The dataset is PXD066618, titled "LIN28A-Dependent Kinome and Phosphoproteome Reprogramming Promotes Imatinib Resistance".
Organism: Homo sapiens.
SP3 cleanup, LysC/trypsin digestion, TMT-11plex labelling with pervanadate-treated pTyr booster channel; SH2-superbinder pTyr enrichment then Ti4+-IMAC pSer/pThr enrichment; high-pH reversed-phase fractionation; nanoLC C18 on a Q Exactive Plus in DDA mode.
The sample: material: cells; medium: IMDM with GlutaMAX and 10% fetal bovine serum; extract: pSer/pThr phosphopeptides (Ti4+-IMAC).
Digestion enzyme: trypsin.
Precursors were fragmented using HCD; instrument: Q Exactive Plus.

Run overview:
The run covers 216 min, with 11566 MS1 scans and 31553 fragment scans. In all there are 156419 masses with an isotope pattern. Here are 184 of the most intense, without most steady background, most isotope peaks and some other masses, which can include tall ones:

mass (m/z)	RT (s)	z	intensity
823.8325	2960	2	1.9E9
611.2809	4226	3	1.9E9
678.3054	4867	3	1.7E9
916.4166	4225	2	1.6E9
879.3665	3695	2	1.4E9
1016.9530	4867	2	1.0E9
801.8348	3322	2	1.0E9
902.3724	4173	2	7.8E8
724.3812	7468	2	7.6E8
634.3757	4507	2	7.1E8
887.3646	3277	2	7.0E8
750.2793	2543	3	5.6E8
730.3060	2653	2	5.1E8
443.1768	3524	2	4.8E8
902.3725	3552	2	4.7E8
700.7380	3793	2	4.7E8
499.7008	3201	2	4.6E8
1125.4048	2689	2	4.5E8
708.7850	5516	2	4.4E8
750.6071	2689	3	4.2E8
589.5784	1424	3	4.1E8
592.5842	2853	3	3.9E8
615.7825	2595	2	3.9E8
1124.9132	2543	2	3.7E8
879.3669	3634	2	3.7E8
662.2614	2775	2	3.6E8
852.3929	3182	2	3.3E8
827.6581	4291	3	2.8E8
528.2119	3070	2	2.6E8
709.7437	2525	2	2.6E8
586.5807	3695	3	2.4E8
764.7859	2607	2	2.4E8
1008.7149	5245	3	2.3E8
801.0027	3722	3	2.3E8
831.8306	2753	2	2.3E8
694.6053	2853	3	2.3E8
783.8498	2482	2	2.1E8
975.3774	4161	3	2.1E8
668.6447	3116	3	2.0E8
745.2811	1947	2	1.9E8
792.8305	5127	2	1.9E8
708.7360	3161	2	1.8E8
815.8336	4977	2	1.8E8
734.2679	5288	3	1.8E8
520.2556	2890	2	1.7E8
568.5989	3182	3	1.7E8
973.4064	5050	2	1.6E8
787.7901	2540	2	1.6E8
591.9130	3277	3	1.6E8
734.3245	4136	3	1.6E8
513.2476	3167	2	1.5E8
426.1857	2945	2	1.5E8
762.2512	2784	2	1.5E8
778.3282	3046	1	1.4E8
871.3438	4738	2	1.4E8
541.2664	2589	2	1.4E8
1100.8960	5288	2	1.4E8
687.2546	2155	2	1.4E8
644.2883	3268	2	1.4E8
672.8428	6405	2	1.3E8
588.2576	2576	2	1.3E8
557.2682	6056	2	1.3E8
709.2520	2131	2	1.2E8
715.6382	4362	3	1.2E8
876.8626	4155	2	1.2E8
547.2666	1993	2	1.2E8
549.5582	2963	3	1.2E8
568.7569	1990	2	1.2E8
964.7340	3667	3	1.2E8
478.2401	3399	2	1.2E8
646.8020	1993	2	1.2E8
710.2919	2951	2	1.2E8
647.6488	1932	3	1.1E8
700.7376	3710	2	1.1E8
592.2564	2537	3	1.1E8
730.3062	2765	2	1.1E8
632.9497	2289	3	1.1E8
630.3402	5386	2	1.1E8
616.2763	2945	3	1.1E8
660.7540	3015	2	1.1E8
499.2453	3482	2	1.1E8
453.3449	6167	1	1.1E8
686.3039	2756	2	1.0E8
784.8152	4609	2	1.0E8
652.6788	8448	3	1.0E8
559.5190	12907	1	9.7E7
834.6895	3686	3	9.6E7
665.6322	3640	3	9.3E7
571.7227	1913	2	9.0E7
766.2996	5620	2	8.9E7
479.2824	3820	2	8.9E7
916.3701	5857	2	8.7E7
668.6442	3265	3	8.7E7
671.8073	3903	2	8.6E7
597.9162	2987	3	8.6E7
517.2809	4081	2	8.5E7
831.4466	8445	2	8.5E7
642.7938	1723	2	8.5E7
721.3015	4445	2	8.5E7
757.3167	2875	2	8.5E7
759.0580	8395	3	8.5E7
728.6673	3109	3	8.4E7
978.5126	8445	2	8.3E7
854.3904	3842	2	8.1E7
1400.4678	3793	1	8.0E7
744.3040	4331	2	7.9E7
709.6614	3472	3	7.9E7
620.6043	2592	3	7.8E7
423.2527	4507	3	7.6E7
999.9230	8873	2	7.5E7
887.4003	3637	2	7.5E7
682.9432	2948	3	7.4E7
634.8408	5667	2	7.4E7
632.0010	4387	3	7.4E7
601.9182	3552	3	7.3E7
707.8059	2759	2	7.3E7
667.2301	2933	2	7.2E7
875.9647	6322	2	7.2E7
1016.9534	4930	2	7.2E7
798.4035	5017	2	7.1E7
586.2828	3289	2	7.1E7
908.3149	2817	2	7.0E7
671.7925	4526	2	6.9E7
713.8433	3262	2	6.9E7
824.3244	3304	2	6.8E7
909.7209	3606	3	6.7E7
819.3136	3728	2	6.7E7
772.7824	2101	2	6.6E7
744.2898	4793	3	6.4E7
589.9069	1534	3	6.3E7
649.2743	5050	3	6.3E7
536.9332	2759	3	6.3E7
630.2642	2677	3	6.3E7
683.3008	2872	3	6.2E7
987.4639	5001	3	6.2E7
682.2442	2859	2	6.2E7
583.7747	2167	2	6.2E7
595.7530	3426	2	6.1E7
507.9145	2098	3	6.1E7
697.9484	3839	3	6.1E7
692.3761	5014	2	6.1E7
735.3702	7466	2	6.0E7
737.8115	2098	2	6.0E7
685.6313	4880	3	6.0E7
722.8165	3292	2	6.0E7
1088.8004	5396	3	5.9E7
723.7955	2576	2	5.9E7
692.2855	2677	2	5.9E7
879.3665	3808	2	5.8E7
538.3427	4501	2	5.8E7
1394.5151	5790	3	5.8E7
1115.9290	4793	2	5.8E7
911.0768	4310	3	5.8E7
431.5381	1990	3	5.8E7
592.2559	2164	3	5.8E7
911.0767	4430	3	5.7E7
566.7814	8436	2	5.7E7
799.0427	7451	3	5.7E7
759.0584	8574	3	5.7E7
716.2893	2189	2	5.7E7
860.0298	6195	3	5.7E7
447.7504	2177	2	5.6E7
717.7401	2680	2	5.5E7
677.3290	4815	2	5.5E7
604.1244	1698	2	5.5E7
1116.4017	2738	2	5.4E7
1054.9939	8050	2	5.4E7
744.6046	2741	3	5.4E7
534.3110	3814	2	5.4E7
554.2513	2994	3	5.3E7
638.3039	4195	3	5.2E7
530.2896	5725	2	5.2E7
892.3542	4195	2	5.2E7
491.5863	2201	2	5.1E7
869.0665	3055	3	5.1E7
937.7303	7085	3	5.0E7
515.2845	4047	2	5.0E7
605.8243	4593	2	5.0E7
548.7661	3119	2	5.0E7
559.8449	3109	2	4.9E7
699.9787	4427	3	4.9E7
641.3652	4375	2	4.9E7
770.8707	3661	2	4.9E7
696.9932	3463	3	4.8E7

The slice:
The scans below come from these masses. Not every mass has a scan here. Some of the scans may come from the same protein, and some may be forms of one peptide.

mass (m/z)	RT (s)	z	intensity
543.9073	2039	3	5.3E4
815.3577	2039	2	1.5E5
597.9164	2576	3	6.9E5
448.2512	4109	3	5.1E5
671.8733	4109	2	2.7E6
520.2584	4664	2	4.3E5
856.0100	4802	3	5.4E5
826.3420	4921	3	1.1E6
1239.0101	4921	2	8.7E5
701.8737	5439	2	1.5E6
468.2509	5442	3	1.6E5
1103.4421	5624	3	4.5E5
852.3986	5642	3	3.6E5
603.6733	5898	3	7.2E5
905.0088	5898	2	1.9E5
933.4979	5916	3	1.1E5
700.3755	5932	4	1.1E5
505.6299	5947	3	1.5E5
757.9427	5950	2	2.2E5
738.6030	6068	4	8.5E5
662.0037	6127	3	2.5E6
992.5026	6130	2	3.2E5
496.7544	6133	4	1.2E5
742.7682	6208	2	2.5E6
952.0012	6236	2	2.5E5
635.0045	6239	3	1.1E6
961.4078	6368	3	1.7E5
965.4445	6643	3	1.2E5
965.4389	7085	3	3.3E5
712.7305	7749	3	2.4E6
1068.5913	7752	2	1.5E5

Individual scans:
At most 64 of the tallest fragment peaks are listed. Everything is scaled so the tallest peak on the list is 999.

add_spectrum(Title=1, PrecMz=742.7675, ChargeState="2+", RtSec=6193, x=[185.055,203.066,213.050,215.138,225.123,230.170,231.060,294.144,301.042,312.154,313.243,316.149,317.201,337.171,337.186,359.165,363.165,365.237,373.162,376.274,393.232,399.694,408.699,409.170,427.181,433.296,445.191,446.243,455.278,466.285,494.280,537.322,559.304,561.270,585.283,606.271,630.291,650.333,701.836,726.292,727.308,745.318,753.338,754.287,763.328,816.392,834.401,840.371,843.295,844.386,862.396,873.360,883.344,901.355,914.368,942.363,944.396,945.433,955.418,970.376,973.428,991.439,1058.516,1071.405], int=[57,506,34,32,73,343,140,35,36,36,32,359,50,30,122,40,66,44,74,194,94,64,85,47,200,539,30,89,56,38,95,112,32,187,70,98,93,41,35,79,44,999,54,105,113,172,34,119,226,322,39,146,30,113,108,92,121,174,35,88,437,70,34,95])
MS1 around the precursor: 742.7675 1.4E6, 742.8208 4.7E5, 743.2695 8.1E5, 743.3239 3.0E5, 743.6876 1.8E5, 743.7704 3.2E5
Shortlist:
- [TMT6plex]-SEDS[Phospho]DVELS[Phospho]D: 99%
Fragment matches:
m/z 203.066: y2-H3PO4
m/z 230.170: intact tag
m/z 301.042: y2
m/z 316.149: y3-H3PO4
m/z 317.201: b1
m/z 445.191: y4-H3PO4
m/z 446.243: b2
m/z 561.270: b3
m/z 630.291: b4-H3PO4
m/z 745.318: b5-H3PO4
m/z 843.295: b5
m/z 844.386: b6-H3PO4
m/z 914.368: a6
m/z 942.363: b6
m/z 973.428: b7-H3PO4
m/z 1071.405: b7

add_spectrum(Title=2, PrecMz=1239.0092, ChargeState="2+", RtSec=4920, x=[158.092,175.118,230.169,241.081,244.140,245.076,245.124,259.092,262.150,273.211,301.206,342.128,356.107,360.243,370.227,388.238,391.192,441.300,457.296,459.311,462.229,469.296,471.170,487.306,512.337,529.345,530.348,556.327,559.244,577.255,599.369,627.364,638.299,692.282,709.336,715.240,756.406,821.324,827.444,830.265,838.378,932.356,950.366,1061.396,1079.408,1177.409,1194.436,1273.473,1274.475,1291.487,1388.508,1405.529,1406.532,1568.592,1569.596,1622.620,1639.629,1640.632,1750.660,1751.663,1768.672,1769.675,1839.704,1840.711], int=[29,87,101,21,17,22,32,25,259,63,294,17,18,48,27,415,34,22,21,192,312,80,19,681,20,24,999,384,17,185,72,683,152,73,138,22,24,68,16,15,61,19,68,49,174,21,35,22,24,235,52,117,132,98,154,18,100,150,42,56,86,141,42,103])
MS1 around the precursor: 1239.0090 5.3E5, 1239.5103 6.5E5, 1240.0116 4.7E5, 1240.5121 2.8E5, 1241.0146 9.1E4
Shortlist:
- [TMT6plex]-ASVC[Trioxidation]AEAYNPDEEEDDAESR: 90%
Fragment matches:
m/z 158.092: y1-NH3
m/z 175.118: y1
m/z 230.169: intact tag
m/z 241.081: int. EE-H2O
m/z 244.140: y2-H2O
m/z 245.076: int. DE
m/z 245.124: y2-NH3
m/z 259.092: int. EE
m/z 262.150: y2
m/z 273.211: a1
m/z 301.206: b1
m/z 342.128: int. PDE
m/z 360.243: a2
m/z 370.227: b2-H2O
m/z 388.238: b2
m/z 391.192: y3
m/z 459.311: a3
m/z 462.229: y4
m/z 469.296: b3-H2O
m/z 471.170: int. PDEE
m/z 487.306: b3
m/z 559.244: y5-H2O
m/z 577.255: y5
m/z 638.299: b4
m/z 692.282: y6
m/z 709.336: b5
m/z 715.240: int. PDEEED
m/z 821.324: y7
m/z 838.378: b6
m/z 932.356: y8-H2O
m/z 950.366: y8
m/z 1061.396: y9-H2O
m/z 1079.408: y9
m/z 1177.409: y10-NH3
m/z 1194.436: y10
m/z 1273.473: y11-H2O
m/z 1274.475: y11-H2O+i
m/z 1291.487: y11
m/z 1388.508: y12-NH3
m/z 1405.529: y12
m/z 1406.532: y12+i
m/z 1568.592: y13
m/z 1569.596: y13+i
m/z 1639.629: y14
m/z 1640.632: y14+i
m/z 1750.660: y15-H2O
m/z 1751.663: y15-H2O+i
m/z 1768.672: y15
m/z 1769.675: y15+i
m/z 1839.704: y16

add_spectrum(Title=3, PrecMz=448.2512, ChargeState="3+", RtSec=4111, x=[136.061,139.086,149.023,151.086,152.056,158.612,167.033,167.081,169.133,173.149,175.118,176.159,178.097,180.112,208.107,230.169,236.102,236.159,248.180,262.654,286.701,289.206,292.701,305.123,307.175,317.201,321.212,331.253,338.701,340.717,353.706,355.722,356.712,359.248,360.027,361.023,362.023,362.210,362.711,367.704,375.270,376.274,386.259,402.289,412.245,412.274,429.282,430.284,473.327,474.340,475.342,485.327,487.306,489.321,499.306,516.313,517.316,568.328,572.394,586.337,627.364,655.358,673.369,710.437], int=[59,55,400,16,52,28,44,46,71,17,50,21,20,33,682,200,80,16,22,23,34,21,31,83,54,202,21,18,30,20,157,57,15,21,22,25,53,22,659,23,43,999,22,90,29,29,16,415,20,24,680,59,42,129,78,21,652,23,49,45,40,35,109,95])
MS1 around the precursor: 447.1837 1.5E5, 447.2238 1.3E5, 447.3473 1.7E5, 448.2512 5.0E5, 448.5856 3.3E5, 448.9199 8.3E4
Shortlist:
- [TMT6plex]-SLSSS[Phospho]PVK[TMT6plex]: 95%
- [TMT6plex]-SLSS[Phospho]SPVK[TMT6plex]: 5%
Fragment matches (best match):
m/z 230.169: intact tag
m/z 286.701: y3²⁺
m/z 289.206: a1
m/z 317.201: b1
m/z 321.212: y4-H3PO4²⁺
m/z 359.248: y1-NH3
m/z 376.274: y1
m/z 402.289: a2
m/z 412.274: b2-H2O
m/z 430.284: b2
m/z 475.342: y2
m/z 489.321: a3
m/z 499.306: b3-H2O
m/z 517.316: b3
m/z 572.394: y3
m/z 586.337: b4-H2O
m/z 673.369: b5-H3PO4

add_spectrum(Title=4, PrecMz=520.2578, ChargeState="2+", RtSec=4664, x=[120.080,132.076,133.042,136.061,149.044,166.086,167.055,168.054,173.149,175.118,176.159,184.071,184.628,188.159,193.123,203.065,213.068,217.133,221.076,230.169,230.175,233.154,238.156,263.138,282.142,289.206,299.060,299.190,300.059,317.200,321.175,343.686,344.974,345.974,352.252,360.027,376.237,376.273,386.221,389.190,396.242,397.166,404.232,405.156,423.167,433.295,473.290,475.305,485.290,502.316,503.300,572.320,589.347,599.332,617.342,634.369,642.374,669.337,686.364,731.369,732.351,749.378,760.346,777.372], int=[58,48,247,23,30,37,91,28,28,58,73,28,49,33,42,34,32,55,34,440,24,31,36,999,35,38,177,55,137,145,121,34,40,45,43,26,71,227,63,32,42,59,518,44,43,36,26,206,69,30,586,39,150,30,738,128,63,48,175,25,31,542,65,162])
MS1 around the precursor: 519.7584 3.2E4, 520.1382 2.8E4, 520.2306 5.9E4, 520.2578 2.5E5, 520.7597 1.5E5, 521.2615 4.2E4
Shortlist:
- [TMT6plex]-SSVNC[Carbamidomethyl]PF: 99%
Fragment matches:
m/z 120.080: Imm-F
m/z 133.042: Imm-C(cam)
m/z 166.086: y1
m/z 230.169: intact tag
m/z 263.138: y2
m/z 289.206: a1
m/z 317.200: b1
m/z 376.237: a2
m/z 386.221: b2-H2O
m/z 404.232: b2
m/z 405.156: y3-H2O
m/z 423.167: y3
m/z 475.305: a3
m/z 485.290: b3-H2O
m/z 503.300: b3
m/z 589.347: a4
m/z 599.332: b4-H2O
m/z 617.342: b4
m/z 749.378: a5
m/z 760.346: b5-NH3
m/z 777.372: b5

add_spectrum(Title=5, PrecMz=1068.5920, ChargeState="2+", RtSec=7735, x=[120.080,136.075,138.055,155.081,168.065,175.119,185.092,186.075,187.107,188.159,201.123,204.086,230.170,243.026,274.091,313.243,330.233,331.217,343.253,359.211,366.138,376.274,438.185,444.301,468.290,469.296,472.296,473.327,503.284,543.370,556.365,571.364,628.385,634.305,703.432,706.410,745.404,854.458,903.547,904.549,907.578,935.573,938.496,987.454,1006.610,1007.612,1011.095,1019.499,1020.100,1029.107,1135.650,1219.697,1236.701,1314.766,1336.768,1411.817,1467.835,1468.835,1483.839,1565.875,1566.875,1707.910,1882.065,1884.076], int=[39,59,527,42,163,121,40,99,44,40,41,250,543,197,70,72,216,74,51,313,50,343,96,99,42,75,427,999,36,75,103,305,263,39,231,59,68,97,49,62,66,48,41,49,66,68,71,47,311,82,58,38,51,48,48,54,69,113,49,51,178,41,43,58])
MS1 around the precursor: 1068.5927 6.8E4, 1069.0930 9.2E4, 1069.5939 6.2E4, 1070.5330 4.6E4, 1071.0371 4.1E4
Shortlist:
- [TMT6plex]-ELVGPPLAETVFT[Phospho]PK[TMT6plex]: 99%
Fragment matches:
m/z 120.080: Imm-F
m/z 155.081: int. GP
m/z 201.123: int. TV
m/z 230.170: intact tag
m/z 331.217: a1
m/z 359.211: b1
m/z 376.274: y1
m/z 444.301: a2
m/z 472.296: b2
m/z 473.327: y2
m/z 543.370: a3
m/z 556.365: y3-H3PO4
m/z 571.364: b3
m/z 628.385: b4
m/z 703.432: y4-H3PO4
m/z 903.547: y6-H3PO4
m/z 907.578: a7
m/z 935.573: b7
m/z 1006.610: b8
m/z 1007.612: b8+i
m/z 1135.650: b9
m/z 1236.701: b10
m/z 1467.835: y12-H3PO4
m/z 1468.835: y12-H3PO4+i
m/z 1565.875: b13-H3PO4

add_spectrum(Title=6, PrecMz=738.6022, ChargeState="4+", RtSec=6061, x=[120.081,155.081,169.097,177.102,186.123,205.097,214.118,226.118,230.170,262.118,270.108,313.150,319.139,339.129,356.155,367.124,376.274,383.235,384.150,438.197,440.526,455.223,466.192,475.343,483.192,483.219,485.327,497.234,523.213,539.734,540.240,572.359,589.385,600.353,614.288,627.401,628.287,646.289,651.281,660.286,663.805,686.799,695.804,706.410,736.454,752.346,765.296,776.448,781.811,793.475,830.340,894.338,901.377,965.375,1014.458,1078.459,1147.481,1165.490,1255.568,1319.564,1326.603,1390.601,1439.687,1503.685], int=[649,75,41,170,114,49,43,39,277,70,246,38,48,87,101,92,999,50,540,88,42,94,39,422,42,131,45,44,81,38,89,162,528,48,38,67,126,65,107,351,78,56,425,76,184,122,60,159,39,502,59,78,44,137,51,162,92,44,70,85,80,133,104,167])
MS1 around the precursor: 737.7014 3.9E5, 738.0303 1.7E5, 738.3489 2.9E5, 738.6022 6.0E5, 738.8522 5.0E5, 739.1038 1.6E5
Shortlist: unidentified

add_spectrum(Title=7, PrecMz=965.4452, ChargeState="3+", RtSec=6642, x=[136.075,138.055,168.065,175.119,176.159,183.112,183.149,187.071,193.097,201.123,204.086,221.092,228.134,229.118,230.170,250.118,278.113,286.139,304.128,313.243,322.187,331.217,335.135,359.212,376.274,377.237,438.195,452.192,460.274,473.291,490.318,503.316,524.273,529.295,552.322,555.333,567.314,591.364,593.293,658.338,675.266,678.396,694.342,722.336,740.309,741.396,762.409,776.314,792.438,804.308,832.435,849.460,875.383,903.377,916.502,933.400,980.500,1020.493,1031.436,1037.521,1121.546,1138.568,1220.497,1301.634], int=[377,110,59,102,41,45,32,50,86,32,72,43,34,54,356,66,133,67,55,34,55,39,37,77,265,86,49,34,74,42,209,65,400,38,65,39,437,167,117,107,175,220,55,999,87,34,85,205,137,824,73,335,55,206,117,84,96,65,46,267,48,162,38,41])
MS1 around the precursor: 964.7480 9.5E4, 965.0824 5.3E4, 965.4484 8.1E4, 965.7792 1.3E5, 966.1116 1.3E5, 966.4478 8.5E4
Shortlist:
- [TMT6plex]-FM[Oxidation]C[Trioxidation]EVQVEGYNYTGMGNSTNK[TMT6plex]: 90%
Fragment matches:
m/z 136.075: Imm-Y
m/z 187.071: int. EG
m/z 193.097: int. GY-CO
m/z 201.123: int. EV-CO
m/z 221.092: int. GY
m/z 228.134: int. VQ
m/z 229.118: int. EV
m/z 230.170: intact tag
m/z 250.118: int. YN-CO
m/z 278.113: int. YN
m/z 286.139: int. VEG
m/z 335.135: int. GYN
m/z 376.274: y1
m/z 377.237: b1
m/z 460.274: b2-CH4SO
m/z 473.291: y2-NH3
m/z 490.318: y2
m/z 524.273: b2
m/z 591.364: y3
m/z 675.266: b3
m/z 678.396: y4
m/z 740.309: b4-CH4SO
m/z 776.314: a4
m/z 792.438: y5
m/z 804.308: b4
m/z 832.435: y6-NH3
m/z 849.460: y6
m/z 875.383: a5
m/z 903.377: b5
m/z 980.500: y7
m/z 1020.493: y8-NH3
m/z 1031.436: b6
m/z 1037.521: y8
m/z 1121.546: y9-NH3
m/z 1138.568: y9
m/z 1301.634: y10

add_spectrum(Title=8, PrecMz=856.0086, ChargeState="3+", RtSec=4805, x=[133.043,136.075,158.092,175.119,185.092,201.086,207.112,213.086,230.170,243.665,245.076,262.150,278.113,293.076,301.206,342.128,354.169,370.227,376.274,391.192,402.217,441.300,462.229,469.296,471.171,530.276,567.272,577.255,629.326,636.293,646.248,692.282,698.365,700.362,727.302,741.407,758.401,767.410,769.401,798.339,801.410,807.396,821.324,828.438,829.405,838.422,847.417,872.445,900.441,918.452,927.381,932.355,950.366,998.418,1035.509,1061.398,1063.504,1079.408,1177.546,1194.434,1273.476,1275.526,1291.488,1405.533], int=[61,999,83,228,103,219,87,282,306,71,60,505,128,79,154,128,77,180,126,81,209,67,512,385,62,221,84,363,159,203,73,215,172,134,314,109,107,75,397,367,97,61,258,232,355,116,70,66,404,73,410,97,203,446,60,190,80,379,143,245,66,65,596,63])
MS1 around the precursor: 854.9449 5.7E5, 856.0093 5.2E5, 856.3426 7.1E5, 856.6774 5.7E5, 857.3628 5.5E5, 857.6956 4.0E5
Against scan 2, this peptide measures about 89.00 Da heavier. Recurring here: that scan's y5, y6, y7, y8, y9, y10, y11 and y12. Shifted by that mass: that scan's b4 to 727.302, b5 to 798.339, b6 to 927.381.
Shortlist:
- [TMT6plex]-AS[Phospho]VC[Carbamidomethyl]AEAYNPDEEEDDAESR: 99%
Fragment matches:
m/z 133.043: Imm-C(cam)
m/z 136.075: Imm-Y
m/z 158.092: y1-NH3
m/z 175.119: y1
m/z 185.092: int. PD-CO
m/z 201.086: int. AE
m/z 213.086: int. PD
m/z 230.170: intact tag
m/z 245.076: int. DE
m/z 262.150: y2
m/z 278.113: int. YN
m/z 301.206: b1
m/z 342.128: int. PDE
m/z 370.227: b2-H3PO4
m/z 391.192: y3
m/z 462.229: y4
m/z 469.296: b3-H3PO4
m/z 471.171: int. PDEE
m/z 567.272: b3
m/z 577.255: y5
m/z 629.326: b4-H3PO4
m/z 646.248: y11²⁺
m/z 692.282: y6
m/z 700.362: b5-H3PO4
m/z 727.302: b4
m/z 798.339: b5
m/z 821.324: y7
m/z 829.405: b6-H3PO4
m/z 900.441: b7-H3PO4
m/z 927.381: b6
m/z 932.355: y8-H2O
m/z 950.366: y8
m/z 998.418: b7
m/z 1061.398: y9-H2O
m/z 1063.504: b8-H3PO4
m/z 1079.408: y9
m/z 1177.546: b9-H3PO4
m/z 1194.434: y10
m/z 1273.476: y11-H2O
m/z 1275.526: b9
m/z 1291.488: y11
m/z 1405.533: y12

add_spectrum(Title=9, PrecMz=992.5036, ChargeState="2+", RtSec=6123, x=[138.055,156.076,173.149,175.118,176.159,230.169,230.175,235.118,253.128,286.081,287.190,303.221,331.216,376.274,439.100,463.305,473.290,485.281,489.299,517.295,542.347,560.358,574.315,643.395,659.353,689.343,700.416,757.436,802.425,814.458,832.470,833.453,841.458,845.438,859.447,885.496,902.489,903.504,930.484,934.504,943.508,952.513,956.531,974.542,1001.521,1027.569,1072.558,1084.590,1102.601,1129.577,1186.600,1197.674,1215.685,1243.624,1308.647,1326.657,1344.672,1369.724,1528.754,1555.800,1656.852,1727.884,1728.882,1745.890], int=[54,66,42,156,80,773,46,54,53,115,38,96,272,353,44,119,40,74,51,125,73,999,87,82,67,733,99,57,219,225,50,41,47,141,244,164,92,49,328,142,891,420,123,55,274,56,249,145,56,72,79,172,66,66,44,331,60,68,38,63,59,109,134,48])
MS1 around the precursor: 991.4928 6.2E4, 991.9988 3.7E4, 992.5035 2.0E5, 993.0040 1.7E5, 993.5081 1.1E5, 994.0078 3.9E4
Shortlist:
- [TMT6plex]-TWGDLGAAAGGGT[Phospho]PSK[TMT6plex]: 99%
Fragment matches:
m/z 230.169: intact tag
m/z 303.221: a1
m/z 331.216: b1
m/z 376.274: y1
m/z 463.305: y2
m/z 489.299: a2
m/z 517.295: b2
m/z 542.347: y3-H2O
m/z 560.358: y3
m/z 574.315: b3
m/z 643.395: y4-H3PO4
m/z 689.343: b4
m/z 700.416: y5-H3PO4
m/z 757.436: y6-H3PO4
m/z 802.425: b5
m/z 814.458: y7-H3PO4
m/z 859.447: b6
m/z 885.496: y8-H3PO4
m/z 902.489: a7
m/z 930.484: b7
m/z 943.508: prec-H3PO4²⁺
m/z 956.531: y9-H3PO4
m/z 1001.521: b8
m/z 1027.569: y10-H3PO4
m/z 1072.558: b9
m/z 1084.590: y11-H3PO4
m/z 1129.577: b10
m/z 1186.600: b11
m/z 1197.674: y12-H3PO4
m/z 1243.624: b12
m/z 1326.657: b13-H3PO4
m/z 1369.724: y14-H3PO4
m/z 1555.800: y15-H3PO4

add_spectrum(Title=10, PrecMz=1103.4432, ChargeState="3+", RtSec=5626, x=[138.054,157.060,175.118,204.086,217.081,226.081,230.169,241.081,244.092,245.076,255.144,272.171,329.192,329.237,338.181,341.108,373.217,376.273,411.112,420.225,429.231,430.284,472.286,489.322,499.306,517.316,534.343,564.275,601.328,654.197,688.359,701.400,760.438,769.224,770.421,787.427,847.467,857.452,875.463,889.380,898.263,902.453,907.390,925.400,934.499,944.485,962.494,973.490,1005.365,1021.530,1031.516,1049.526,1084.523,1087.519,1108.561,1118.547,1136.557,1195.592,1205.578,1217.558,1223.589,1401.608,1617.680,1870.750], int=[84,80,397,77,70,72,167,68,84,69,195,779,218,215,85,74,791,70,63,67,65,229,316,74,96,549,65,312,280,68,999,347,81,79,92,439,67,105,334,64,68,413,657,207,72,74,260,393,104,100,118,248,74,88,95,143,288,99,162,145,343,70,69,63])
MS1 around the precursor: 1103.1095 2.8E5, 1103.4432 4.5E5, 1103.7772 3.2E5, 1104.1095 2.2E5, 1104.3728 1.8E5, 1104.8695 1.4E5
Shortlist:
- [TMT6plex]-VTSPSSSSSSSSS[Phospho]DSES[Phospho]DDEADVSEVTPR with an M+1 precursor: 55%
- [TMT6plex]-VTSPSSSSSSSS[Phospho]SDSES[Phospho]DDEADVSEVTPR with an M+1 precursor: 20%
- [TMT6plex]-VTSPSSSSSSSSS[Phospho]DS[Phospho]ESDDEADVSEVTPR with an M+1 precursor: 10%
- [TMT6plex]-VTSPSSSSSSSSSDS[Phospho]ES[Phospho]DDEADVSEVTPR with an M+1 precursor: 5%
Fragment matches (best match):
m/z 175.118: y1
m/z 217.081: int. SE
m/z 230.169: intact tag
m/z 245.076: int. DE
m/z 255.144: y2-NH3
m/z 272.171: y2
m/z 329.237: b1
m/z 373.217: y3
m/z 430.284: b2
m/z 472.286: y4
m/z 489.322: a3
m/z 499.306: b3-H2O
m/z 517.316: b3
m/z 601.328: y5
m/z 688.359: y6
m/z 701.400: b5
m/z 770.421: b6-H2O
m/z 787.427: y7
m/z 847.467: a7
m/z 857.452: b7-H2O
m/z 875.463: b7
m/z 902.453: y8
m/z 934.499: a8
m/z 944.485: b8-H2O
m/z 962.494: b8
m/z 973.490: y9
m/z 1021.530: a9
m/z 1031.516: b9-H2O
m/z 1049.526: b9
m/z 1084.523: y10-H2O
m/z 1108.561: a10
m/z 1118.547: b10-H2O
m/z 1136.557: b10
m/z 1195.592: a11
m/z 1205.578: b11-H2O
m/z 1217.558: y11
m/z 1223.589: b11
m/z 1401.608: y13-H3PO4
m/z 1617.680: y15-H3PO4

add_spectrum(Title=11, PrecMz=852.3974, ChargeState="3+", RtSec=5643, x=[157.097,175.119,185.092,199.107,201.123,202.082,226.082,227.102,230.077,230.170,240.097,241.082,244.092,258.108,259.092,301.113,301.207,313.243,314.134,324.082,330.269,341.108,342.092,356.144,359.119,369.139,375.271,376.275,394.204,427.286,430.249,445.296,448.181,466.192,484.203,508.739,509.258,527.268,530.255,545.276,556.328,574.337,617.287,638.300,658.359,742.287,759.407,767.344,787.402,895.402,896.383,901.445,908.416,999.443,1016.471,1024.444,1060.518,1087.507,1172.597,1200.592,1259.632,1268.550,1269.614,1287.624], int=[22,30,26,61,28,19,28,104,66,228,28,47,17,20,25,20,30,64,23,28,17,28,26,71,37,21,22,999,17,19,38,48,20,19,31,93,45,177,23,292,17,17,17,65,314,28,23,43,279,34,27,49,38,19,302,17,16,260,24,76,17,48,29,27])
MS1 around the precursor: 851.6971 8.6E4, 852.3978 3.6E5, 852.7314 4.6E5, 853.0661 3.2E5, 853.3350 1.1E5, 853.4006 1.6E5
Shortlist:
- [TMT6plex]-AEDIENDALSPEEQEEC[Trioxidation]K[TMT6plex]: 90%
Fragment matches:
m/z 157.097: int. SP-CO
m/z 185.092: int. SP
m/z 199.107: int. PE-CO
m/z 201.123: int. LS
m/z 202.082: int. ND-CO
m/z 226.082: int. EN-H2O
m/z 227.102: int. PE
m/z 230.077: int. ND
m/z 230.170: intact tag
m/z 240.097: int. EQ-H2O
m/z 241.082: int. EE-H2O
m/z 244.092: int. EN
m/z 258.108: int. EQ
m/z 259.092: int. EE
m/z 301.113: int. NDA
m/z 301.207: b1
m/z 314.134: int. SPE
m/z 341.108: int. END-H2O
m/z 356.144: int. PEE
m/z 359.119: int. END
m/z 376.275: y1
m/z 430.249: b2
m/z 484.203: int. PEEQ
m/z 509.258: y2-H2O
m/z 527.268: y2
m/z 545.276: b3
m/z 638.300: y3-H2O
m/z 658.359: b4
m/z 742.287: int. PEEQEE
m/z 759.407: a5
m/z 767.344: y4-H2O
m/z 787.402: b5
m/z 895.402: y5-H2O
m/z 896.383: y5-NH3
m/z 901.445: b6
m/z 999.443: b7-NH3
m/z 1016.471: b7
m/z 1024.444: y6-H2O
m/z 1087.507: b8
m/z 1172.597: a9
m/z 1200.592: b9
m/z 1259.632: a10
m/z 1268.550: y8
m/z 1269.614: b10-H2O
m/z 1287.624: b10

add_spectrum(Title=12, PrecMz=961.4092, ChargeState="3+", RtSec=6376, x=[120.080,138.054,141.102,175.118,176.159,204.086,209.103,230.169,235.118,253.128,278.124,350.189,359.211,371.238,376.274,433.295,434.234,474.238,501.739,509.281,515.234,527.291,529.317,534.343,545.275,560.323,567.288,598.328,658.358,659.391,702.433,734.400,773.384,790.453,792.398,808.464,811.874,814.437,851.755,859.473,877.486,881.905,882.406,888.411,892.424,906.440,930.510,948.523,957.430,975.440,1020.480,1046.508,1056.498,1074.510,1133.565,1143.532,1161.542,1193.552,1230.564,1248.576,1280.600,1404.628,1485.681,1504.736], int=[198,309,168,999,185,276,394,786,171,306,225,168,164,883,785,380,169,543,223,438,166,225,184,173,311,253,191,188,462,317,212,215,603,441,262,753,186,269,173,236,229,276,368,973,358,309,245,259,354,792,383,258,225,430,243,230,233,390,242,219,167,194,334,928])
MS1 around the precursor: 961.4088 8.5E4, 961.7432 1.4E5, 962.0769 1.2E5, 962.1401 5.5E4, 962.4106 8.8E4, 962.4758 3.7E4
Shortlist:
- [TMT6plex]-EDALDDSVSSSS[Phospho]VHAS[Phospho]PLASS[Phospho]PVR: 60%
- [TMT6plex]-EDALDDSVSSS[Phospho]SVHAS[Phospho]PLASS[Phospho]PVR: 20%
- [TMT6plex]-EDALDDSVSSSS[Phospho]VHAS[Phospho]PLAS[Phospho]SPVR: 10%
Fragment matches (best match):
m/z 175.118: y1
m/z 209.103: int. HA
m/z 230.169: intact tag
m/z 359.211: b1
m/z 371.238: y3
m/z 474.238: b2
m/z 527.291: y5-H3PO4
m/z 545.275: b3
m/z 598.328: y6-H3PO4
m/z 658.358: b4
m/z 773.384: b5
m/z 808.464: y8-H3PO4
m/z 888.411: b6
m/z 906.440: y8
m/z 957.430: b7-H2O
m/z 975.440: b7
m/z 1046.508: y10-H3PO4
m/z 1056.498: b8-H2O
m/z 1074.510: b8
m/z 1143.532: b9-H2O
m/z 1161.542: b9
m/z 1230.564: b10-H2O
m/z 1248.576: b10
m/z 1404.628: b12-H3PO4

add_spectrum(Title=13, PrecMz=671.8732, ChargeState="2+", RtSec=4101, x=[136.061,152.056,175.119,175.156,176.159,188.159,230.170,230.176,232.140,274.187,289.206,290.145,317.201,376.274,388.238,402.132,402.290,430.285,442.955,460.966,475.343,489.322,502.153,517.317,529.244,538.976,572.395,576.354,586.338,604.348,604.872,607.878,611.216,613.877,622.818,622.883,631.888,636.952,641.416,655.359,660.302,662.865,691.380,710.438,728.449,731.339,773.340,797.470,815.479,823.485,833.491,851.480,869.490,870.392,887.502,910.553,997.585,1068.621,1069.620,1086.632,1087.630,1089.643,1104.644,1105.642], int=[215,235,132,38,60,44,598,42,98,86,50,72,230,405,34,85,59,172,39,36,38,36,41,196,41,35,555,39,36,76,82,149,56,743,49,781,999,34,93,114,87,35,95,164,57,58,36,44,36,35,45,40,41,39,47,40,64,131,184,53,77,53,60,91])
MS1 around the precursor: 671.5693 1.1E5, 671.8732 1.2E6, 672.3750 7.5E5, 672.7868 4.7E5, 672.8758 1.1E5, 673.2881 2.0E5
Same neutral mass as scan 3, in a different charge state and at about the same time. The peaks in common include that scan's b1, b2, b3, y1, y2 and y3.
Shortlist:
- [TMT6plex]-SLSSS[Phospho]PVK[TMT6plex]: 99%
Fragment matches:
m/z 230.170: intact tag
m/z 289.206: a1
m/z 317.201: b1
m/z 376.274: y1
m/z 402.290: a2
m/z 430.285: b2
m/z 475.343: y2
m/z 489.322: a3
m/z 517.317: b3
m/z 572.395: y3
m/z 576.354: a4
m/z 586.338: b4-H2O
m/z 604.348: b4
m/z 622.883: prec-H3PO4²⁺
m/z 641.416: y4-H3PO4
m/z 662.865: prec-H2O²⁺
m/z 728.449: y5-H3PO4
m/z 815.479: y6-H3PO4
m/z 869.490: b7-H3PO4

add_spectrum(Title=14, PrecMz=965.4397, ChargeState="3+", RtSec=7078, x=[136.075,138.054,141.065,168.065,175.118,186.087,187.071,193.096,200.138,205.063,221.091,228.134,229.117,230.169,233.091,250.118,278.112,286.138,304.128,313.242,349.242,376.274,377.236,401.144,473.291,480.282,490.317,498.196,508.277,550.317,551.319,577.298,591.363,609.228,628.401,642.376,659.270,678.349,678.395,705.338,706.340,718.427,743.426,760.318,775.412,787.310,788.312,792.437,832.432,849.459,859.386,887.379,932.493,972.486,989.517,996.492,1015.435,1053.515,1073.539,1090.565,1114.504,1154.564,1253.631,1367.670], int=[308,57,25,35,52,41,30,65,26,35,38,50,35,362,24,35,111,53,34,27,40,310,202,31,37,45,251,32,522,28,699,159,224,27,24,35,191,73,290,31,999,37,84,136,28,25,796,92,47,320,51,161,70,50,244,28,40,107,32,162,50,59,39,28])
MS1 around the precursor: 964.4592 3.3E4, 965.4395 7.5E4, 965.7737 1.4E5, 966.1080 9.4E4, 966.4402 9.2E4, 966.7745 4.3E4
Same precursor as scan 7, but 7 min later. A modification may sit on another residue here, which would move the fragments between the two sites. Shared peaks include scan 7's b1, y1, y2, y3, y4, y5 and y6.
Shortlist:
- [TMT6plex]-FMC[Trioxidation]EVQVEGYNYTGM[Oxidation]GNSTNK[TMT6plex]: 90%
Fragment matches:
m/z 136.075: Imm-Y
m/z 187.071: int. EG
m/z 193.096: int. GY-CO
m/z 200.138: int. VQ-CO
m/z 205.063: int. GM[Oxidation]
m/z 221.091: int. GY
m/z 228.134: int. VQ
m/z 229.117: int. EV
m/z 230.169: intact tag
m/z 250.118: int. YN-CO
m/z 278.112: int. YN
m/z 286.138: int. VEG
m/z 349.242: a1
m/z 376.274: y1
m/z 377.236: b1
m/z 473.291: y2-NH3
m/z 480.282: a2
m/z 490.317: y2
m/z 498.196: int. GYNY
m/z 508.277: b2
m/z 591.363: y3
m/z 659.270: b3
m/z 678.395: y4
m/z 760.318: a4
m/z 775.412: y5-NH3
m/z 788.312: b4
m/z 792.437: y5
m/z 832.432: y6-NH3
m/z 849.459: y6
m/z 859.386: a5
m/z 887.379: b5
m/z 932.493: y7-CH4SO
m/z 989.517: y8-CH4SO
m/z 996.492: y7
m/z 1015.435: b6
m/z 1053.515: y8
m/z 1090.565: y9-CH4SO
m/z 1114.504: b7
m/z 1154.564: y9
m/z 1253.631: y10-CH4SO
m/z 1367.670: y11-CH4SO

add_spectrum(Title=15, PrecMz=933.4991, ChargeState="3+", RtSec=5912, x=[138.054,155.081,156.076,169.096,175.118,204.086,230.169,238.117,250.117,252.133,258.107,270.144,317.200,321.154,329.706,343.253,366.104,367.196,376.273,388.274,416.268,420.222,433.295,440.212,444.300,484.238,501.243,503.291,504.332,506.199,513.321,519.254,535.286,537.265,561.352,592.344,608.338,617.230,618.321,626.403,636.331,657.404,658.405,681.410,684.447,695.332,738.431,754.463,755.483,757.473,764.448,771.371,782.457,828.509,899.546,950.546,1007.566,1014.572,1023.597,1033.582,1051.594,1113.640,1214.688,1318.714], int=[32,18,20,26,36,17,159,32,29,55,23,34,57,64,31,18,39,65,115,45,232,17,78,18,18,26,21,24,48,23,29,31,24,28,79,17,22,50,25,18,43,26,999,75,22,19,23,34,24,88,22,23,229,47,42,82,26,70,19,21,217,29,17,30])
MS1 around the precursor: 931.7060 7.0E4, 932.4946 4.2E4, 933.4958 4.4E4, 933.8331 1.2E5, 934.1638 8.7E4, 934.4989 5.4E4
Shortlist:
- [TMT6plex]-SVPPATPATPTS[Phospho]PATVDAAVPGAGK[TMT6plex]: 85%
- [TMT6plex]-SVPPATPATPT[Phospho]SPATVDAAVPGAGK[TMT6plex]: 10%
Fragment matches (best match):
m/z 155.081: int. PG
m/z 169.096: int. PA
m/z 230.169: intact tag
m/z 252.133: int. PAT-H2O
m/z 258.107: int. DAA
m/z 270.144: int. PAT
m/z 317.200: b1
m/z 329.706: y5²⁺
m/z 366.104: int. PTS[Phospho]
m/z 367.196: int. PPAT
m/z 376.273: y1
m/z 388.274: a2
m/z 416.268: b2
m/z 433.295: y2
m/z 484.238: int. PATVD
m/z 504.332: y3
m/z 513.321: b3
m/z 535.286: int. PPATPA
m/z 561.352: y4
m/z 658.405: y5
m/z 681.410: b5
m/z 754.463: a6
m/z 757.473: y6
m/z 764.448: b6-H2O
m/z 782.457: b6
m/z 828.509: y7
m/z 899.546: y8
m/z 950.546: b8
m/z 1014.572: y9
m/z 1023.597: a9
m/z 1033.582: b9-H2O
m/z 1051.594: b9
m/z 1113.640: y10
m/z 1214.688: y11
m/z 1318.714: b12-H3PO4

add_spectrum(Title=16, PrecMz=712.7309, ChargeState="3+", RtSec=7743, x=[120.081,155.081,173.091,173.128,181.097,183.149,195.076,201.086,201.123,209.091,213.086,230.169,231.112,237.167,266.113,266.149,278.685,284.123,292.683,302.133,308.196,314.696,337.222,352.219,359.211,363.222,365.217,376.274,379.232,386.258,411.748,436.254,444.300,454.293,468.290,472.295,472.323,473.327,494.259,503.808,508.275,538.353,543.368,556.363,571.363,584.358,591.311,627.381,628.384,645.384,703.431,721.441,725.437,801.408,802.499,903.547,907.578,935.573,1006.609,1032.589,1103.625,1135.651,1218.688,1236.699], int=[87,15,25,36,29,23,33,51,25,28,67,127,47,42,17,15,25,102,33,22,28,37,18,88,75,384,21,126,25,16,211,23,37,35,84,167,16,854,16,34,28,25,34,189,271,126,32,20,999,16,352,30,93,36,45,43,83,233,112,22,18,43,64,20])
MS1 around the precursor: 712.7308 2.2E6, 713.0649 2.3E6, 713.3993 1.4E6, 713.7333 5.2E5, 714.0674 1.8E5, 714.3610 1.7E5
Same neutral mass as scan 5, in a different charge state and at about the same time. Recurring here: scan 5's b3, b4, b7, b8, b9, b10, y1 and y2.
Shortlist:
- [TMT6plex]-ELVGPPLAETVFT[Phospho]PK[TMT6plex]: 99%
Fragment matches:
m/z 120.081: Imm-F
m/z 155.081: int. GP
m/z 173.091: int. AE-CO
m/z 173.128: int. TV-CO
m/z 201.086: int. AE
m/z 201.123: int. TV
m/z 230.169: intact tag
m/z 237.167: y2²⁺
m/z 278.685: y3-H3PO4²⁺
m/z 284.123: int. AET-H2O
m/z 302.133: int. AET
m/z 308.196: int. PPL
m/z 352.219: y4-H3PO4²⁺
m/z 359.211: b1
m/z 365.217: int. GPPL
m/z 376.274: y1
m/z 379.232: int. PPLA
m/z 444.300: a2
m/z 472.295: b2
m/z 473.327: y2
m/z 508.275: int. PPLAE
m/z 543.368: a3
m/z 556.363: y3-H3PO4
m/z 571.363: b3
m/z 628.384: b4
m/z 703.431: y4-H3PO4
m/z 725.437: b5
m/z 801.408: y4
m/z 802.499: y5-H3PO4
m/z 903.547: y6-H3PO4
m/z 907.578: a7
m/z 935.573: b7
m/z 1006.609: b8
m/z 1032.589: y7-H3PO4
m/z 1103.625: y8-H3PO4
m/z 1135.651: b9
m/z 1218.688: b10-H2O
m/z 1236.699: b10

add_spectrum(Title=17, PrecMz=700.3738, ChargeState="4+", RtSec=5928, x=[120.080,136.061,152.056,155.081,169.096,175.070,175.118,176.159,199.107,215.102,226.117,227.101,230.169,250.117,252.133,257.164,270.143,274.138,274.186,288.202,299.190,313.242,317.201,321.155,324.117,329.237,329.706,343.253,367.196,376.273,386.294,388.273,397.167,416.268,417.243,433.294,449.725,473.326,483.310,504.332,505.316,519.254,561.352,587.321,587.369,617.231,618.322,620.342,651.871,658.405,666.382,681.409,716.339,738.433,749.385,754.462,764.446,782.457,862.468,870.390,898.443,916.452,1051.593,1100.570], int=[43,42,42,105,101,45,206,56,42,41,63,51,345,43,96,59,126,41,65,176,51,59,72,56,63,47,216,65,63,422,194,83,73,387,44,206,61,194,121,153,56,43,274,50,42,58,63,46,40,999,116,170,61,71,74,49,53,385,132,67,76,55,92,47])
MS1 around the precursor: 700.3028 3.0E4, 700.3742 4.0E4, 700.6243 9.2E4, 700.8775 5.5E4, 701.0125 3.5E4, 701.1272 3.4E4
Same neutral mass as scan 15, in a different charge state and at about the same time. Shared peaks include that scan's b6, b9, y1, y2, y3, y4, y5 and y5²⁺.
Shortlist:
- [TMT6plex]-SVPPATPATPTS[Phospho]PATVDAAVPGAGK[TMT6plex]: 65%
- [TMT6plex]-SVPPATPATPT[Phospho]SPATVDAAVPGAGK[TMT6plex]: 10%
- [TMT6plex]-SVPPATPATPTSPAT[Phospho]VDAAVPGAGK[TMT6plex]: 10%
- [TMT6plex]-SVPPATPAT[Phospho]PTSPATVDAAVPGAGK[TMT6plex]: 5%
Fragment matches (best match):
m/z 155.081: int. PG
m/z 169.096: int. PA
m/z 199.107: int. TP
m/z 215.102: int. VD
m/z 226.117: int. PGA
m/z 230.169: intact tag
m/z 252.133: int. PAT-H2O
m/z 270.143: int. PAT
m/z 317.201: b1
m/z 329.706: y5²⁺
m/z 367.196: int. PPAT
m/z 376.273: y1
m/z 388.273: a2
m/z 416.268: b2
m/z 433.294: y2
m/z 504.332: y3
m/z 561.352: y4
m/z 658.405: y5
m/z 681.409: b5
m/z 754.462: a6
m/z 764.446: b6-H2O
m/z 782.457: b6
m/z 916.452: y17-NH3²⁺
m/z 1051.593: b9

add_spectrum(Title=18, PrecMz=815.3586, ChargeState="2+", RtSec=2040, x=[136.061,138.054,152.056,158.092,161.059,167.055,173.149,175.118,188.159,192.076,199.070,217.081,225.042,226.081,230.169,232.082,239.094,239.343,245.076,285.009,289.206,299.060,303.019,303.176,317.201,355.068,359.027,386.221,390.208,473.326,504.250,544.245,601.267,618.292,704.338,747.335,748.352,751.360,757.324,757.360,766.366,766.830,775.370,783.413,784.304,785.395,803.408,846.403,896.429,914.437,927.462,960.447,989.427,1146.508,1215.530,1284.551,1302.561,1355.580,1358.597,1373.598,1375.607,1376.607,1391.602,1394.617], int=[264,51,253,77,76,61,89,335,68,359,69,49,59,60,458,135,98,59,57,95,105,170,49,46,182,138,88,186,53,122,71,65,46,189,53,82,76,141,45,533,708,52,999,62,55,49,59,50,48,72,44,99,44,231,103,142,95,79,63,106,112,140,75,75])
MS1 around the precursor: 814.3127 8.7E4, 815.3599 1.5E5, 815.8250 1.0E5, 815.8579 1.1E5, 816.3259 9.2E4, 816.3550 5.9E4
Shortlist:
- [TMT6plex]-SS[Phospho]GENVENNSQR: 99%
Fragment matches:
m/z 158.092: y1-NH3
m/z 175.118: y1
m/z 230.169: intact tag
m/z 289.206: a1
m/z 303.176: y2
m/z 317.201: b1
m/z 386.221: b2-H3PO4
m/z 390.208: y3
m/z 504.250: y4
m/z 601.267: y5-NH3
m/z 618.292: y5
m/z 747.335: y6
m/z 766.366: prec-H3PO4²⁺
m/z 784.304: b5
m/z 785.395: b6-H3PO4
m/z 846.403: y7
m/z 914.437: b7-H3PO4
m/z 960.447: y8
m/z 1146.508: y10
m/z 1215.530: y11-H3PO4

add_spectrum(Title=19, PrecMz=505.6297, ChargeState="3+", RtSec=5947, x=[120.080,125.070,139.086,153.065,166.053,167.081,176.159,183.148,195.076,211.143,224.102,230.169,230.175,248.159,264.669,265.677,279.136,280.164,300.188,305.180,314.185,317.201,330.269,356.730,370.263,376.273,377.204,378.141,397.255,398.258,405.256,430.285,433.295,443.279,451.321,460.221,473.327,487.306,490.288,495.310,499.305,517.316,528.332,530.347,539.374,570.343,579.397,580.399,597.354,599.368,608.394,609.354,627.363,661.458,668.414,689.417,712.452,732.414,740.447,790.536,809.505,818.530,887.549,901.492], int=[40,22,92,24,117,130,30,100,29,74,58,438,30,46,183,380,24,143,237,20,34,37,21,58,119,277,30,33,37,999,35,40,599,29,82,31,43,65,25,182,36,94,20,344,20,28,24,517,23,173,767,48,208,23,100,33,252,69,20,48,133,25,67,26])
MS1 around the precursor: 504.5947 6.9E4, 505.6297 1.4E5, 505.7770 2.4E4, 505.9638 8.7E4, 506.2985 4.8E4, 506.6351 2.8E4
Shortlist:
- [TMT6plex]-PAPLPLS[Phospho]PGK[TMT6plex]: 90%
Fragment matches:
m/z 183.148: int. PL-CO
m/z 211.143: int. PL
m/z 230.169: intact tag
m/z 265.677: y3²⁺
m/z 300.188: y4-H3PO4²⁺
m/z 356.730: y5-H3PO4²⁺
m/z 370.263: a2
m/z 376.273: y1
m/z 378.141: int. PLS[Phospho]
m/z 398.258: b2
m/z 405.256: y6-H3PO4²⁺
m/z 433.295: y2
m/z 495.310: b3
m/z 530.347: y3
m/z 580.399: a4
m/z 599.368: y4-H3PO4
m/z 608.394: b4
m/z 712.452: y5-H3PO4
m/z 790.536: a6
m/z 809.505: y6-H3PO4
m/z 818.530: b6
m/z 887.549: b7-H3PO4

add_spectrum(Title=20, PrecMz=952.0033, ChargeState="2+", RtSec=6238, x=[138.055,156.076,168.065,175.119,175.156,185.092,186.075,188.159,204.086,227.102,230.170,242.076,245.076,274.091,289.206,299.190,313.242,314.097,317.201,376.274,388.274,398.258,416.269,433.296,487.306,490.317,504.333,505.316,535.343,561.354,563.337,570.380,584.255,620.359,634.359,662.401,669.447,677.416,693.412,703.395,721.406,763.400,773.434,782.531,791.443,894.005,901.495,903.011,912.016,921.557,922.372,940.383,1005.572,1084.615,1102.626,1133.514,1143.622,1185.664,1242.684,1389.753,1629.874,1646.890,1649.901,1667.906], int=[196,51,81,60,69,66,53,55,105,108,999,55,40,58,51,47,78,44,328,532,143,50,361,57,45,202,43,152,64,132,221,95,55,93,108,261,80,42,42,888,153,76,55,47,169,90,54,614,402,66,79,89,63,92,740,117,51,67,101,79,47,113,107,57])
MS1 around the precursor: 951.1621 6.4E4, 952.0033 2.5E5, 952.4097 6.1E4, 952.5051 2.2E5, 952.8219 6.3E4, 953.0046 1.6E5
Shortlist:
- [TMT6plex]-SVFGT[Phospho]PTLETANK[TMT6plex]: 98%
Fragment matches:
m/z 230.170: intact tag
m/z 289.206: a1
m/z 317.201: b1
m/z 376.274: y1
m/z 388.274: a2
m/z 398.258: b2-H2O
m/z 416.269: b2
m/z 490.317: y2
m/z 535.343: a3
m/z 561.354: y3
m/z 563.337: b3
m/z 620.359: b4
m/z 662.401: y4
m/z 703.395: b5-H3PO4
m/z 773.434: y5-H2O
m/z 791.443: y5
m/z 901.495: b7-H3PO4
m/z 903.011: prec-H3PO4²⁺
m/z 1005.572: y7
m/z 1084.615: y8-H2O
m/z 1102.626: y8
m/z 1143.622: b9-H3PO4
m/z 1185.664: y9-H3PO4
m/z 1242.684: y10-H3PO4
m/z 1389.753: y11-H3PO4

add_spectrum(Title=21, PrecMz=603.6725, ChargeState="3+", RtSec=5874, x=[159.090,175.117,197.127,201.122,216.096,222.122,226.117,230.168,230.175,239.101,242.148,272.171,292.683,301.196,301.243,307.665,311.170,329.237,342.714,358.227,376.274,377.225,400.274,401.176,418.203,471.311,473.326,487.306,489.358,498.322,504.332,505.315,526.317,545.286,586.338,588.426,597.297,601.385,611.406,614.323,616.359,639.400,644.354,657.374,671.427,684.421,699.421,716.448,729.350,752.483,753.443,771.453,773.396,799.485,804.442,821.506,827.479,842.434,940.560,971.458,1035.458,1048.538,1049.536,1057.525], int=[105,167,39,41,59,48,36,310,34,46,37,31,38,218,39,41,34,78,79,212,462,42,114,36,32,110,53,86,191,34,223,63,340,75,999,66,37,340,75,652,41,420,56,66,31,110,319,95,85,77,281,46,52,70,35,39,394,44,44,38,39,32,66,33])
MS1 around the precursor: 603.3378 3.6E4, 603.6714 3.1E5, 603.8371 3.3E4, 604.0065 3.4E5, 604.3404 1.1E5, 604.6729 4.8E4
Shortlist:
- [TMT6plex]-QPAIISQLDPVNER: 99%
Fragment matches:
m/z 175.117: y1
m/z 230.168: intact tag
m/z 307.665: y5²⁺
m/z 311.170: int. PVN
m/z 358.227: b1
m/z 401.176: y3-NH3
m/z 418.203: y3
m/z 498.322: a3
m/z 526.317: b3
m/z 597.297: y5-NH3
m/z 611.406: a4
m/z 614.323: y5
m/z 639.400: b4
m/z 729.350: y6
m/z 752.483: b5
m/z 821.506: b6-H2O
m/z 842.434: y7
m/z 1057.525: y9

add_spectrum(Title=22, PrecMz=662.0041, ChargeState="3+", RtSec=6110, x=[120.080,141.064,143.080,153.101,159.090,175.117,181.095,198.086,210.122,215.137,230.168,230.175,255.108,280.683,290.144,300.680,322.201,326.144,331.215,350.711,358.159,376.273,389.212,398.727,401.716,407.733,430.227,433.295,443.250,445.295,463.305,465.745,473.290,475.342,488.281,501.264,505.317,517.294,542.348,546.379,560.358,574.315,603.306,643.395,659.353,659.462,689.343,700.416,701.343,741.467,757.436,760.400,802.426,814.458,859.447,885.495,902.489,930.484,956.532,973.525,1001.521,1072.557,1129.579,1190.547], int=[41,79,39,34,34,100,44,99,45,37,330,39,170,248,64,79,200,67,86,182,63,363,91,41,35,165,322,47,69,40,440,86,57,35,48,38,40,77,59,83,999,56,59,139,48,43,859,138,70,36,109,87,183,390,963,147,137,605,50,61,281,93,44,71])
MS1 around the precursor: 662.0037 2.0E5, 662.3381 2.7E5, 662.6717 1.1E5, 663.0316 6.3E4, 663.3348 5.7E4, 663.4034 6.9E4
Same neutral mass as scan 9, in a different charge state and at about the same time. Recurring here: scan 9's b6, b7, b8, b9, b10, y1, y2 and y3.
Shortlist:
- [TMT6plex]-TWGDLGAAAGGGT[Phospho]PSK[TMT6plex]: 99%
Fragment matches:
m/z 143.080: int. AA
m/z 159.090: Imm-W
m/z 230.168: intact tag
m/z 280.683: y3²⁺
m/z 322.201: y4-H3PO4²⁺
m/z 331.215: b1
m/z 350.711: y5-H3PO4²⁺
m/z 376.273: y1
m/z 407.733: y7-H3PO4²⁺
m/z 443.250: y8-H3PO4²⁺
m/z 445.295: y2-H2O
m/z 463.305: y2
m/z 517.294: b2
m/z 542.348: y3-H2O
m/z 560.358: y3
m/z 574.315: b3
m/z 643.395: y4-H3PO4
m/z 689.343: b4
m/z 700.416: y5-H3PO4
m/z 757.436: y6-H3PO4
m/z 802.426: b5
m/z 814.458: y7-H3PO4
m/z 859.447: b6
m/z 885.495: y8-H3PO4
m/z 902.489: a7
m/z 930.484: b7
m/z 956.532: y9-H3PO4
m/z 973.525: a8
m/z 1001.521: b8
m/z 1072.557: b9
m/z 1129.579: b10

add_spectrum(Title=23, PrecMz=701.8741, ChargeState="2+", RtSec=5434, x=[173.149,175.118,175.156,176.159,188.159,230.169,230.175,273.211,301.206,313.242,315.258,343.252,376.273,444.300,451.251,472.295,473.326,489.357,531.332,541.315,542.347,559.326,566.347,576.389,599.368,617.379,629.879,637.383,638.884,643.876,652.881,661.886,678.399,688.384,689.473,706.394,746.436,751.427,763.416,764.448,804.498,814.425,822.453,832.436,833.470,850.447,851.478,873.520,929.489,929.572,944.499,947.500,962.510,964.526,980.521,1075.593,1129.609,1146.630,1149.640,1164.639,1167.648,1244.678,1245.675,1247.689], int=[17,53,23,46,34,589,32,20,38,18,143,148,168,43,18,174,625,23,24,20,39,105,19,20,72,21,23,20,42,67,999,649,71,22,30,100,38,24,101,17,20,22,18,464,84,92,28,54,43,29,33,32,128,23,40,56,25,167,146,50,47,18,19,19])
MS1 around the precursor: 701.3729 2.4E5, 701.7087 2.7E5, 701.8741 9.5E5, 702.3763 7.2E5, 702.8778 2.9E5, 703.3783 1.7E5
Shortlist:
- [TMT6plex]-IESFGS[Phospho]PK[TMT6plex]: 99%
Fragment matches:
m/z 230.169: intact tag
m/z 315.258: a1
m/z 343.252: b1
m/z 376.273: y1
m/z 444.300: a2
m/z 472.295: b2
m/z 473.326: y2
m/z 531.332: a3
m/z 541.315: b3-H2O
m/z 542.347: y3-H3PO4
m/z 559.326: b3
m/z 599.368: y4-H3PO4
m/z 652.881: prec-H3PO4²⁺
m/z 678.399: a4
m/z 688.384: b4-H2O
m/z 706.394: b4
m/z 746.436: y5-H3PO4
m/z 763.416: b5
m/z 832.436: b6-H3PO4
m/z 833.470: y6-H3PO4
m/z 929.489: b7-H3PO4
m/z 962.510: y7-H3PO4

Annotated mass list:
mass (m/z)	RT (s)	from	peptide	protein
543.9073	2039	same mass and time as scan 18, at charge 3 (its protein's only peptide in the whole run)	[TMT6plex]-SS[Phospho]GENVENNSQR	RLIM (rests on one peptide)
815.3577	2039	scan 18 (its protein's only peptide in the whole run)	[TMT6plex]-SS[Phospho]GENVENNSQR	RLIM (rests on one peptide)
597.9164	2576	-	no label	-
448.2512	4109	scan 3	[TMT6plex]-SLSSS[Phospho]PVK[TMT6plex] (site uncertain)	CDC42EP4
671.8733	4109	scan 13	[TMT6plex]-SLSSS[Phospho]PVK[TMT6plex]	CDC42EP4
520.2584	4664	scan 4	[TMT6plex]-SSVNC[Carbamidomethyl]PF	DHX9 (or a close relative)
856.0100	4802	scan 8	[TMT6plex]-AS[Phospho]VC[Carbamidomethyl]AEAYNPDEEEDDAESR	PRKAR2B
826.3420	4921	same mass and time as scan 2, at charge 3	[TMT6plex]-ASVC[Trioxidation]AEAYNPDEEEDDAESR	PRKAR2B
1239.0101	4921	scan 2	[TMT6plex]-ASVC[Trioxidation]AEAYNPDEEEDDAESR	PRKAR2B
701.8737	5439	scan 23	[TMT6plex]-IESFGS[Phospho]PK[TMT6plex]	RANBP2
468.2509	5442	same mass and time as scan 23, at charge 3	[TMT6plex]-IESFGS[Phospho]PK[TMT6plex]	RANBP2
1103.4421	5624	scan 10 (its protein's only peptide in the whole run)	[TMT6plex]-VTSPSSSSSSSSS[Phospho]DSES[Phospho]DDEADVSEVTPR with an M+1 precursor (site uncertain)	NDUFV3 (rests on one peptide)
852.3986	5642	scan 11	[TMT6plex]-AEDIENDALSPEEQEEC[Trioxidation]K[TMT6plex]	RANBP2
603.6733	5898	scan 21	[TMT6plex]-QPAIISQLDPVNER	DHX9
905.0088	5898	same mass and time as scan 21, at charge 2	[TMT6plex]-QPAIISQLDPVNER	DHX9
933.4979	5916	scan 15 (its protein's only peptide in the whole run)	[TMT6plex]-SVPPATPATPTS[Phospho]PATVDAAVPGAGK[TMT6plex] (site uncertain)	PPP1R18 (rests on one peptide)
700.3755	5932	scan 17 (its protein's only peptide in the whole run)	[TMT6plex]-SVPPATPATPTS[Phospho]PATVDAAVPGAGK[TMT6plex] (site uncertain)	PPP1R18 (rests on one peptide)
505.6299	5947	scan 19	[TMT6plex]-PAPLPLS[Phospho]PGK[TMT6plex]	-
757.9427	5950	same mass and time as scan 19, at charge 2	[TMT6plex]-PAPLPLS[Phospho]PGK[TMT6plex]	-
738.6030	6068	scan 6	no label	-
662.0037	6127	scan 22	[TMT6plex]-TWGDLGAAAGGGT[Phospho]PSK[TMT6plex]	PRKAR2B
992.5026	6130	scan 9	[TMT6plex]-TWGDLGAAAGGGT[Phospho]PSK[TMT6plex]	PRKAR2B
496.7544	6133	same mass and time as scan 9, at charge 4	[TMT6plex]-TWGDLGAAAGGGT[Phospho]PSK[TMT6plex]	PRKAR2B
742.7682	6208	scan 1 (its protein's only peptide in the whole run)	[TMT6plex]-SEDS[Phospho]DVELS[Phospho]D	ZMYM4 (rests on one peptide)
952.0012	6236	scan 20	[TMT6plex]-SVFGT[Phospho]PTLETANK[TMT6plex]	RANBP2
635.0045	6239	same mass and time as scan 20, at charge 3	[TMT6plex]-SVFGT[Phospho]PTLETANK[TMT6plex]	RANBP2
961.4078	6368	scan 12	[TMT6plex]-EDALDDSVSSSS[Phospho]VHAS[Phospho]PLASS[Phospho]PVR (site uncertain)	RANBP2 (or a close relative)
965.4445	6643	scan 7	[TMT6plex]-FM[Oxidation]C[Trioxidation]EVQVEGYNYTGMGNSTNK[TMT6plex]	DHX9
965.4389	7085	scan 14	[TMT6plex]-FMC[Trioxidation]EVQVEGYNYTGM[Oxidation]GNSTNK[TMT6plex]	DHX9
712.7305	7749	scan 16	[TMT6plex]-ELVGPPLAETVFT[Phospho]PK[TMT6plex]	RANBP2
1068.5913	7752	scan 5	[TMT6plex]-ELVGPPLAETVFT[Phospho]PK[TMT6plex]	RANBP2

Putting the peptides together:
- Scans 2, 8, 9 and 22: 2 peptides of cAMP-dependent protein kinase type II-beta regulatory subunit (PRKAR2B, P31323). These scans cover residues 57-72 and 113-132 of its 418 residues.
- Scans 4, 7, 14 and 21: 3 peptides of ATP-dependent RNA helicase A (DHX9, Q08211). These scans cover residues 34-54, 1025-1031 and 1117-1130 of its 1270 residues. 1 of the peptides could also come from a close relative.
- Scans 5, 11, 12, 16, 20 and 23: 5 peptides of E3 SUMO-protein ligase RanBP2 (RANBP2, P49792). These scans cover residues 691-708, 1140-1152, 1384-1398, 2231-2254 and 3202-3209 of its 3224 residues. 1 of the peptides could also come from a close relative.